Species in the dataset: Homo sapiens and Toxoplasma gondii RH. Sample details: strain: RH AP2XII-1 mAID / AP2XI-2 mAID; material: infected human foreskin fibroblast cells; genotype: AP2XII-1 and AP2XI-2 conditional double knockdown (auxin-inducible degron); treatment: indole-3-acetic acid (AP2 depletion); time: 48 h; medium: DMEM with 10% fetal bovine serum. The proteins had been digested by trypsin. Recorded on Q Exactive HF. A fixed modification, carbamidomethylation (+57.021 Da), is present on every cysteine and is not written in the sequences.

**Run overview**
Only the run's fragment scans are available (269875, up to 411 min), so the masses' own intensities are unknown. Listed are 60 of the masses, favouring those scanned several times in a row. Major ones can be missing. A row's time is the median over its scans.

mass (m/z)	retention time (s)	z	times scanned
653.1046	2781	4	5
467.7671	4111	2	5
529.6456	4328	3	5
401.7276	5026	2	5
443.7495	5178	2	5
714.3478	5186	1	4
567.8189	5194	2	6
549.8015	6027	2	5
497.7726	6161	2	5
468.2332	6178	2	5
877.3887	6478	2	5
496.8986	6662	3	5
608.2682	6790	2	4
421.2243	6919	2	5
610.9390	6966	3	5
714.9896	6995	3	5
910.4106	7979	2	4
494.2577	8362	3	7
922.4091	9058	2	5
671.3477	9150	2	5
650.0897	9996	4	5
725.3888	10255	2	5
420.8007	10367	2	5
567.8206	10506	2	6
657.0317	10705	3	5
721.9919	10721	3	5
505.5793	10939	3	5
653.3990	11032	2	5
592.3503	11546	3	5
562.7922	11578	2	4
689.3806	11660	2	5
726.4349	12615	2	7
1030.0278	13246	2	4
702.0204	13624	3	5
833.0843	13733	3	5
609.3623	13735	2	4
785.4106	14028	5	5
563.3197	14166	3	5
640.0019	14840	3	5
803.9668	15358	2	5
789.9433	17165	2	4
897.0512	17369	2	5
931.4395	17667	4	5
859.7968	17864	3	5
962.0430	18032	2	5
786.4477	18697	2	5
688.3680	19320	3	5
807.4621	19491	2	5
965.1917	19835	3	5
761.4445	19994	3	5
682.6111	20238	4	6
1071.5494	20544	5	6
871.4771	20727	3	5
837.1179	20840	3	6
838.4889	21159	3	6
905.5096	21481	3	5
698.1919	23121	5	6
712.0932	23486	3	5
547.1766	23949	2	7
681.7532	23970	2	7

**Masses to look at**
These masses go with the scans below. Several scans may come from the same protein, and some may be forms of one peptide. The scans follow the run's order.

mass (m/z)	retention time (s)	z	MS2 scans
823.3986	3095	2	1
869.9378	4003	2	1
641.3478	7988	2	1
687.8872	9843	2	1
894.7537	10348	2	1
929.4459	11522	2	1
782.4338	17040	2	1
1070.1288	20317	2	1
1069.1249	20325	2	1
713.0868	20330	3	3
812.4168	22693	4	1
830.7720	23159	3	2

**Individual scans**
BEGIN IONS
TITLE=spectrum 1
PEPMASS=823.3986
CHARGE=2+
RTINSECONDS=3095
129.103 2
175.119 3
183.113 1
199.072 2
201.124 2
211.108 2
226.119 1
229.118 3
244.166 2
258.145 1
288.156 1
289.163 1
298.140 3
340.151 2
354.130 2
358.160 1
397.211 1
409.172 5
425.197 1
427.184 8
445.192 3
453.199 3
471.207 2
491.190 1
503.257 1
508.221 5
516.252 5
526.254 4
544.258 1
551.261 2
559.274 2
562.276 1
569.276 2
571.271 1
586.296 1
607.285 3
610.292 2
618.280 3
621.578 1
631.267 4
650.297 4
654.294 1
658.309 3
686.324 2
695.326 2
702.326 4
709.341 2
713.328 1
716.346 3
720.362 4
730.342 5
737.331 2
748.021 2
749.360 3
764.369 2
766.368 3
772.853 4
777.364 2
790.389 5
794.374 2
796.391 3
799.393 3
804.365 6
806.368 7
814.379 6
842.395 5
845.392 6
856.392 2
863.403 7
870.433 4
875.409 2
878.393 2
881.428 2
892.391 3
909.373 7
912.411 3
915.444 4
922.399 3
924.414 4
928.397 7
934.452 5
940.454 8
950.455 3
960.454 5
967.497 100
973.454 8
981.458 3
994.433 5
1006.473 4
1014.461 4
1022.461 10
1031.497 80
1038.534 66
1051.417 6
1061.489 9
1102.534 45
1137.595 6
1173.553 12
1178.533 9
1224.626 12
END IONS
Top hit: EVESVAPANVM[+15.9949]EQAR
Confidence: 99%
From: Uncharacterized protein (TGRH88_065160, A0A7J6JVL1, Toxoplasma gondii)
Peak annotations: 175.119 = y1; 201.124 = a2; 211.108 = b2-H2O; 229.118 = b2; 258.145 = int(SVA); 340.151 = b3-H2O; 358.160 = b3; 427.184 = b4-H2O; 445.192 = b4; 503.257 = y4; 516.252 = y9 2+; 526.254 = b5-H2O; 544.258 = b5; 586.296 = y5-CH4SO; 650.297 = y5; 709.341 = y13 2+; 749.360 = y6; 814.379 = precursor-H2O 2+; 845.392 = y7-H2O; 863.403 = y7; 934.452 = y8; 967.497 = y9-CH4SO; 1014.461 = y9-NH3; 1031.497 = y9; 1038.534 = y10-CH4SO; 1102.534 = y10; 1137.595 = y11-CH4SO; 1224.626 = y12-CH4SO

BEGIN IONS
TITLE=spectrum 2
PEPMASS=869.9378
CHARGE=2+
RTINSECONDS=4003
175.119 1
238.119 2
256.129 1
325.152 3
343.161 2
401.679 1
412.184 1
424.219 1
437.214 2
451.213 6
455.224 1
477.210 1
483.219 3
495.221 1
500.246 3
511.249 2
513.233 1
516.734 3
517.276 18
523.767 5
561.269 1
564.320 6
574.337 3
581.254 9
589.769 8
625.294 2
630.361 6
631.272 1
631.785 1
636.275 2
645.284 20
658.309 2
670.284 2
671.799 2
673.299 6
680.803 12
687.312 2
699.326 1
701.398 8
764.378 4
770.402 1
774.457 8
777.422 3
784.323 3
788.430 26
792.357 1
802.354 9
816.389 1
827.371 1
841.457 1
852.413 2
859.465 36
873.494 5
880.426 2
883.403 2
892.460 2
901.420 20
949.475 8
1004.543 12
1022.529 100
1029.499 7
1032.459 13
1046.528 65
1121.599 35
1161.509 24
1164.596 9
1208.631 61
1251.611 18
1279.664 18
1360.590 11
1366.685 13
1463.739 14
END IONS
Top hit: TSSPSASVYASALPASSR
Confidence: 99%
From: Uncharacterized protein (TGRH88_065160, A0A7J6JVL1, Toxoplasma gondii)
Peak annotations: 175.119 = y1; 238.119 = int(PSA-H2O); 256.129 = int(PSA); 343.161 = int(SPSA); 500.246 = y5-NH3; 513.233 = b6-H2O; 517.276 = y5; 630.361 = y6; 699.326 = b8-H2O; 701.398 = y7; 788.430 = y8; 841.457 = y9-H2O; 859.465 = y9; 1022.529 = y10; 1121.599 = y11; 1208.631 = y12; 1279.664 = y13; 1366.685 = y14; 1463.739 = y15

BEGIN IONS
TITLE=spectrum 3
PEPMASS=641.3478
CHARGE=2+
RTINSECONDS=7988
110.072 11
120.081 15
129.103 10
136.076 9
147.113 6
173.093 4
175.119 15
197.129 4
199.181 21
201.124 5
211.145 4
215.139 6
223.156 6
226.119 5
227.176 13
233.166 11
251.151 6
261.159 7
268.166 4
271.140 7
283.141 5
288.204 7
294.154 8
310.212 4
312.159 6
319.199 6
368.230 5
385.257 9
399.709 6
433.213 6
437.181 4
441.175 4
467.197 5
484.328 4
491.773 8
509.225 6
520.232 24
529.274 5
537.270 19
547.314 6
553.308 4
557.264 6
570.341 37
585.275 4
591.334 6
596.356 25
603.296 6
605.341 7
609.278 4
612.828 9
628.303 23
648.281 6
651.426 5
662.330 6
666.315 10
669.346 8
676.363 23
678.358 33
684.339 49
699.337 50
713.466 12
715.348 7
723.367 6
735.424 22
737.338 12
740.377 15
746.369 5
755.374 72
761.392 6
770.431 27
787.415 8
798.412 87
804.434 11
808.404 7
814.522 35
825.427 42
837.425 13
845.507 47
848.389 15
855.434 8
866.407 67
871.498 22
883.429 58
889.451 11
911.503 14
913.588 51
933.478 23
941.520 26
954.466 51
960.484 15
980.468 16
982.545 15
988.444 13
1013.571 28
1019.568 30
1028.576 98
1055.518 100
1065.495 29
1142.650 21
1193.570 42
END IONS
Top hit: LLTAQAFW[+31.9898]TAK
Confidence: 90%
From: Uncharacterized protein (TGRH88_065160, A0A7J6JVL1, Toxoplasma gondii)
Peak annotations: 120.081 = immonium F; 129.103 = y1-H2O; 147.113 = y1; 199.181 = a2; 201.124 = y2-NH3; 227.176 = b2; 271.140 = int(AQA); 310.212 = b3-H2O; 319.199 = y3; 433.213 = y7-H2O 2+; 437.181 = int(AFW[+31.9898]); 467.197 = int(FW[+31.9898]T); 537.270 = y4; 684.339 = y5; 755.374 = y6; 866.407 = y7-NH3; 883.429 = y7; 954.466 = y8; 1055.518 = y9

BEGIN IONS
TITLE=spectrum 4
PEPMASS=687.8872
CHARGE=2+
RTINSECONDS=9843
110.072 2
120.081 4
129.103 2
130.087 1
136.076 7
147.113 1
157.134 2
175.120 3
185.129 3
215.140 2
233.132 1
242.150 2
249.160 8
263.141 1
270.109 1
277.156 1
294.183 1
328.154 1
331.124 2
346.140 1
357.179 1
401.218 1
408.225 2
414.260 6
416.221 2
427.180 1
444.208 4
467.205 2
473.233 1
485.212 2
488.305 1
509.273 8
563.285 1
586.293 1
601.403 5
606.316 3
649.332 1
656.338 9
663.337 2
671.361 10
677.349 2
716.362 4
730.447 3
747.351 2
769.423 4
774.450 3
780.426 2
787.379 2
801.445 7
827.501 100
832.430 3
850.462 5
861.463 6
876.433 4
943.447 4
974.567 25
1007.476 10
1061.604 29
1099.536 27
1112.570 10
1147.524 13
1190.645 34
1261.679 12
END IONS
Top hit: IAESFPETILVR
Confidence: 99%
From: Uncharacterized protein (TGRH88_065160, A0A7J6JVL1, Toxoplasma gondii)
Peak annotations: 120.081 = immonium F; 157.134 = a2; 175.120 = y1; 185.129 = b2; 215.140 = int(TI); 328.154 = int(PET); 601.403 = y5; 730.447 = y6; 827.501 = y7; 974.567 = y8; 1061.604 = y9; 1190.645 = y10; 1261.679 = y11

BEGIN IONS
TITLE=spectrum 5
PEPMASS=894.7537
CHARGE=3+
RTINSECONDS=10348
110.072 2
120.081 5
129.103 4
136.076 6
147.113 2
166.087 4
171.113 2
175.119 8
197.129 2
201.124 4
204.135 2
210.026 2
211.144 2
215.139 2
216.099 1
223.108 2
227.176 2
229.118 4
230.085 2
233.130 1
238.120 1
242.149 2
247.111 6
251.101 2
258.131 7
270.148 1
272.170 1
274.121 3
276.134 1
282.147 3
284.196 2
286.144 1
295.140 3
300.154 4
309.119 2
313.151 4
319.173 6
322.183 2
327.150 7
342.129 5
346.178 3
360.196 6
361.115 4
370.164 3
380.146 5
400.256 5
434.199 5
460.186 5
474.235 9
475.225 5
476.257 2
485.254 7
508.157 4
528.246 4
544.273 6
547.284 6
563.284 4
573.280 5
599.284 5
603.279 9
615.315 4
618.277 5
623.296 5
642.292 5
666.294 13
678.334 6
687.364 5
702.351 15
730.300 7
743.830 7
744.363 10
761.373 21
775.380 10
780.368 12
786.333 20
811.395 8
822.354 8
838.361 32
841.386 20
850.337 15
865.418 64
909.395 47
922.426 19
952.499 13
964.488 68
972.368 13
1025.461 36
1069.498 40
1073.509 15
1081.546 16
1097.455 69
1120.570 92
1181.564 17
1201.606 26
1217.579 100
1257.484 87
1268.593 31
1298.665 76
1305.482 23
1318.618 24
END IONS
Top hit: AQHAGTGGCMFVDDIGVVYVENGQR selected as M+2
Confidence: 85%
From: Uncharacterized protein (TGRH88_065160, A0A7J6JVL1, Toxoplasma gondii)
Peak annotations: 110.072 = immonium H; 120.081 = immonium F; 136.076 = immonium Y; 175.119 = y1; 216.099 = int(GTG); 360.196 = y3; 474.235 = y4; 603.279 = y5; 623.296 = b7; 702.351 = y6; 865.418 = y7; 964.488 = y8; 1120.570 = y10

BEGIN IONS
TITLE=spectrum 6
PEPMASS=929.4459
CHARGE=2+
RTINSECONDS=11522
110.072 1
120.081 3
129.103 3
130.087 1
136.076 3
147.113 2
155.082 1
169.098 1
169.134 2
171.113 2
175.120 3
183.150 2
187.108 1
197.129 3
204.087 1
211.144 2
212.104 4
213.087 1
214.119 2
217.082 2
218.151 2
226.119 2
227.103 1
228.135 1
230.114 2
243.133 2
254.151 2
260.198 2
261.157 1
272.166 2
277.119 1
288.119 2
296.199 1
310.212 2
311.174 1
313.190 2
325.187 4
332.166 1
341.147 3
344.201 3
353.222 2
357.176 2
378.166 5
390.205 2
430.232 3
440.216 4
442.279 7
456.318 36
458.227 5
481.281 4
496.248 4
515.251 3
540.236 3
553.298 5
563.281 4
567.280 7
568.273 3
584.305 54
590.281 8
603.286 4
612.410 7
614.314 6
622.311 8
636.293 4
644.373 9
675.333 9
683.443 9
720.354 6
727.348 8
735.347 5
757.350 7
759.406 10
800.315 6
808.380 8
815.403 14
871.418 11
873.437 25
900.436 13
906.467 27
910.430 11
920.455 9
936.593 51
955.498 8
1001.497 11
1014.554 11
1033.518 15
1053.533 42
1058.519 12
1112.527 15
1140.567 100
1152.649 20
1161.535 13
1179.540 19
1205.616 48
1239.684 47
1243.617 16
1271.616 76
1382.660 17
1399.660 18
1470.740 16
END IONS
Top hit: AVTDAQMSFFDTTPLGR selected as M+1
Confidence: 99%
From: ABC transporter protein, putative (BN1205_011500, V4ZBS8, Toxoplasma gondii)
Peak annotations: 120.081 = immonium F; 171.113 = b2; 175.120 = y1; 254.151 = b3-H2O; 272.166 = b3; 288.119 = int(TDA); 430.232 = a5; 440.216 = b5-H2O; 442.279 = y4; 458.227 = b5; 568.273 = b6-H2O; 644.373 = y6; 727.348 = y13-NH3 2+; 759.406 = y7; 906.467 = y8; 1053.533 = y9; 1140.567 = y10; 1271.616 = y11; 1382.660 = y12-NH3; 1399.660 = y12

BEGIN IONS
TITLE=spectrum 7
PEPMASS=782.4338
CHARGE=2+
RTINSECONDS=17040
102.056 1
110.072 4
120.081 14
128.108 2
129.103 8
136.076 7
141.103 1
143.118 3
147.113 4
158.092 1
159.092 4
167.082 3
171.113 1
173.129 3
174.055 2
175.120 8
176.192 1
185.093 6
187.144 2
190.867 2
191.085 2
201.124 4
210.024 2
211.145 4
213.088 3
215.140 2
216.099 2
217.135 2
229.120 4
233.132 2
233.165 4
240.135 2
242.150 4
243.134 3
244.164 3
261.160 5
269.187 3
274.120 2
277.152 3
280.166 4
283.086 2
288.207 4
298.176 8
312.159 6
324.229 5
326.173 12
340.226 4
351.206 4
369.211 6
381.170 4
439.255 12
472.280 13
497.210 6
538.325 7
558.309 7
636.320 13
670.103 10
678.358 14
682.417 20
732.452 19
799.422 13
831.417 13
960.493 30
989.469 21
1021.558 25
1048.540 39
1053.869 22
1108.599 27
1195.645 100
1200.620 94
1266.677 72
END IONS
Top hit: SPLASSAAFPLSLFR
Confidence: 90%
From: ABC transporter protein, putative (BN1205_011500, V4ZBS8, Toxoplasma gondii)
Peak annotations: 120.081 = immonium F; 158.092 = y1-NH3; 167.082 = b2-H2O; 175.120 = y1; 185.093 = b2; 280.166 = b3-H2O; 298.176 = b3; 351.206 = b4-H2O; 369.211 = b4; 732.452 = y6; 1108.599 = y10; 1195.645 = y11; 1266.677 = y12

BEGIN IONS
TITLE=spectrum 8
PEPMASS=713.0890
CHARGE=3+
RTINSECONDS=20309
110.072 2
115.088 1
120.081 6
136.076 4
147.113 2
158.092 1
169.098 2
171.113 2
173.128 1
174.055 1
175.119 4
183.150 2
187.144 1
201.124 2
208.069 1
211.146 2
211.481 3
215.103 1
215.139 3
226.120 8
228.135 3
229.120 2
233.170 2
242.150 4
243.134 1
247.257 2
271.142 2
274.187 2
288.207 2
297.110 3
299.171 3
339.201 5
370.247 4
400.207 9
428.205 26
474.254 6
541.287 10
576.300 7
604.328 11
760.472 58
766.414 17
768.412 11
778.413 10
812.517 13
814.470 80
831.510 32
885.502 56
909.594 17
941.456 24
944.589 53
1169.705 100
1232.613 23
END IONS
Top hit: QAALELASLAPQLAPILYVR
Confidence: 90%
From: Uncharacterized protein (TGRH88_065160, A0A7J6JVL1, Toxoplasma gondii)
Peak annotations: 136.076 = immonium Y; 158.092 = y1-NH3; 169.098 = int(AP); 173.128 = int(SL-CO); 175.119 = y1; 183.150 = int(PI-CO); 201.124 = int(SL); 211.146 = int(PI); 215.139 = int(LE-CO); 226.120 = int(PQ); 242.150 = int(QL); 243.134 = int(LE); 271.142 = b3; 274.187 = y2; 339.201 = int(PQL); 760.472 = y6; 766.414 = b8-H2O; 831.510 = y7; 944.589 = y8; 1169.705 = y10

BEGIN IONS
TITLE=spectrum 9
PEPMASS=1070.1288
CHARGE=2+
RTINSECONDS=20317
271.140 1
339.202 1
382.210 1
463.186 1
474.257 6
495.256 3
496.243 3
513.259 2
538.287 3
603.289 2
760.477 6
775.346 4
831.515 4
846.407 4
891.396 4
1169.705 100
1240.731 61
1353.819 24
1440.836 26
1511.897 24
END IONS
Top hit: QAALELASLAPQLAPILYVR selected as M+2
Confidence: 90%
From: Uncharacterized protein (TGRH88_065160, A0A7J6JVL1, Toxoplasma gondii)
Peak annotations: 271.140 = b3; 339.202 = int(PQL); 495.256 = b5-H2O; 496.243 = b5-NH3; 513.259 = b5; 760.477 = y6; 831.515 = y7; 1169.705 = y10; 1240.731 = y11; 1353.819 = y12; 1440.836 = y13; 1511.897 = y14

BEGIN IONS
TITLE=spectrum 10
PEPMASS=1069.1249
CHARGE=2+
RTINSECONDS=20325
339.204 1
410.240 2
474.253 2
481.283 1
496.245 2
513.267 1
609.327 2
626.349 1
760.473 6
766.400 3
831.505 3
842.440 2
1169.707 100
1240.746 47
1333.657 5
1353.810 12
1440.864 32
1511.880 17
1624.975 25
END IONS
Same neutral mass as scan 8, in a different charge state and at about the same time. Shared peaks include scan 8's y6, y7 and y10.
Top hit: QAALELASLAPQLAPILYVR
Confidence: 90%
From: Uncharacterized protein (TGRH88_065160, A0A7J6JVL1, Toxoplasma gondii)
Peak annotations: 339.204 = int(PQL); 410.240 = int(LAPQ); 496.245 = b5-NH3; 513.267 = b5; 609.327 = b6-NH3; 626.349 = b6; 760.473 = y6; 766.400 = b8-H2O; 831.505 = y7; 1169.707 = y10; 1240.746 = y11; 1353.810 = y12; 1440.864 = y13; 1511.880 = y14; 1624.975 = y15

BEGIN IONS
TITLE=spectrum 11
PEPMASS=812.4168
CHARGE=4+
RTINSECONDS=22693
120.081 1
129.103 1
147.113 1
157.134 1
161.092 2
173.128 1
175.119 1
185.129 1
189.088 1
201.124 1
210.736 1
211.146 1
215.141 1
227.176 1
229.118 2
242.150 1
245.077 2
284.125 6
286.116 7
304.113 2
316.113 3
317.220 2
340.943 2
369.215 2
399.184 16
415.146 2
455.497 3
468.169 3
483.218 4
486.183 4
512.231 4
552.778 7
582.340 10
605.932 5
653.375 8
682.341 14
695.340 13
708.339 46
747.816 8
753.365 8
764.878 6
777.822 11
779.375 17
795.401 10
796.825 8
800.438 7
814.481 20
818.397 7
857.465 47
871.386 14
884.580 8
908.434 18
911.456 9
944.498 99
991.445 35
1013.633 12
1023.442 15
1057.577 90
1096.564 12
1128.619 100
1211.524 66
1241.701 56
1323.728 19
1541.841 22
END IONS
Top hit: TSDEAPRNPQDPADIVADLLALSGFAHQAVK
Confidence: 99%
From: Uncharacterized protein (TGRH88_065160, A0A7J6JVL1, Toxoplasma gondii)
Peak annotations: 120.081 = immonium F; 129.103 = y1-H2O; 147.113 = y1; 157.134 = int(LA-CO); 161.092 = a2; 173.128 = int(LS-CO); 185.129 = int(LA); 189.088 = b2; 201.124 = int(LS); 227.176 = int(LL); 229.118 = int(DI); 245.077 = int(DE); 284.125 = int(DPA); 304.113 = b3; 316.113 = int(DEA); 317.220 = y3; 415.146 = b4-H2O; 486.183 = b5-H2O; 582.340 = y5; 653.375 = y6; 747.816 = b14 2+; 800.438 = y7; 857.465 = y8; 871.386 = b8; 944.498 = y9; 1057.577 = y10; 1128.619 = y11; 1211.524 = b11; 1241.701 = y12; 1323.728 = y25 2+

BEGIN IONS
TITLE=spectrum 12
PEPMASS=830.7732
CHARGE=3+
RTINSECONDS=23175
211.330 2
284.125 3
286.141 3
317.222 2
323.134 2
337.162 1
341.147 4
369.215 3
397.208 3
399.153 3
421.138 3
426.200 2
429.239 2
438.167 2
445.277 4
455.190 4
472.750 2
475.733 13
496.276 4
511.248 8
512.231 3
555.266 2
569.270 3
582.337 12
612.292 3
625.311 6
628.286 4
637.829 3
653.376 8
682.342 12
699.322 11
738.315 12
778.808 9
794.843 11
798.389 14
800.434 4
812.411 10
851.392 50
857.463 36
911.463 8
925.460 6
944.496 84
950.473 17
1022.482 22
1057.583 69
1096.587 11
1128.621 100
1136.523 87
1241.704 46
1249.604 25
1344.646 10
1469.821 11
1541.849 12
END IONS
Compared with scan 11, the neutral mass is about 756.34 Da lighter. Shared peaks include scan 11's y5, y6, y7, y8, y9, y10, y11 and y12. Moved by the same mass: scan 11's b11 to 455.190 (b4 here).
Top hit: NPQDPADIVADLLALSGFAHQAVK
Confidence: 75%
Close rivals: PNQDPADIVADLLALSGFAHQAVK, probability 25%
From: Uncharacterized protein (TGRH88_065160, A0A7J6JVL1, Toxoplasma gondii), if the peptide is right
Peak annotations, assuming the first: 284.125 = int(DPA); 286.141 = int(VAD); 317.222 = y3; 323.134 = b3-NH3; 337.162 = int(AHQ); 341.147 = int(PQD); 397.208 = int(PADI); 399.153 = int(DPAD); 429.239 = y8 2+; 438.167 = b4-NH3; 445.277 = y4; 455.190 = b4; 472.750 = y9 2+; 496.276 = int(PADIV); 582.337 = y5; 653.376 = y6; 738.315 = b7; 800.434 = y7; 851.392 = b8; 857.463 = y8; 944.496 = y9; 950.473 = b9; 1057.583 = y10; 1128.621 = y11; 1136.523 = b11; 1241.704 = y12; 1249.604 = b12; 1469.821 = y14

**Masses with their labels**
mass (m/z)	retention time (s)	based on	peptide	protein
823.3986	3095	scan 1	EVESVAPANVM[+15.9949]EQAR	Uncharacterized protein (A0A7J6JVL1)
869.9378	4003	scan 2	TSSPSASVYASALPASSR	Uncharacterized protein (A0A7J6JVL1)
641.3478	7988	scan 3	LLTAQAFW[+31.9898]TAK	Uncharacterized protein (A0A7J6JVL1)
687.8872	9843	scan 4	IAESFPETILVR	Uncharacterized protein (A0A7J6JVL1)
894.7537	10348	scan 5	AQHAGTGGCMFVDDIGVVYVENGQR selected as M+2	Uncharacterized protein (A0A7J6JVL1)
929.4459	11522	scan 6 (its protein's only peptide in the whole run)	AVTDAQMSFFDTTPLGR selected as M+1	ABC transporter protein, putative (V4ZBS8) (rests on one peptide)
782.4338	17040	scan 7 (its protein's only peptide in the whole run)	SPLASSAAFPLSLFR	ABC transporter protein, putative (V4ZBS8) (rests on one peptide)
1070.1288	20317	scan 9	QAALELASLAPQLAPILYVR selected as M+2	Uncharacterized protein (A0A7J6JVL1)
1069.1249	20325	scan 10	QAALELASLAPQLAPILYVR	Uncharacterized protein (A0A7J6JVL1)
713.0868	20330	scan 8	QAALELASLAPQLAPILYVR	Uncharacterized protein (A0A7J6JVL1)
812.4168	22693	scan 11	TSDEAPRNPQDPADIVADLLALSGFAHQAVK	Uncharacterized protein (A0A7J6JVL1)
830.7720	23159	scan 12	NPQDPADIVADLLALSGFAHQAVK (uncertain)	Uncharacterized protein (A0A7J6JVL1), if the peptide is right

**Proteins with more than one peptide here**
- Scans 1, 2, 3, 4, 5, 8, 9, 10 and 11: 7 peptides of Uncharacterized protein (TGRH88_065160, A0A7J6JVL1, Toxoplasma gondii). These scans cover residues 108-125, 231-255, 276-287, 365-375, 392-406, 462-492 and 596-615 of its 655 residues. Scan 12 may belong here too.
- Scans 6 and 7: 2 peptides of ABC transporter protein, putative (BN1205_011500, V4ZBS8, Toxoplasma gondii). These scans cover residues 352-366 and 1252-1268 of its 1951 residues.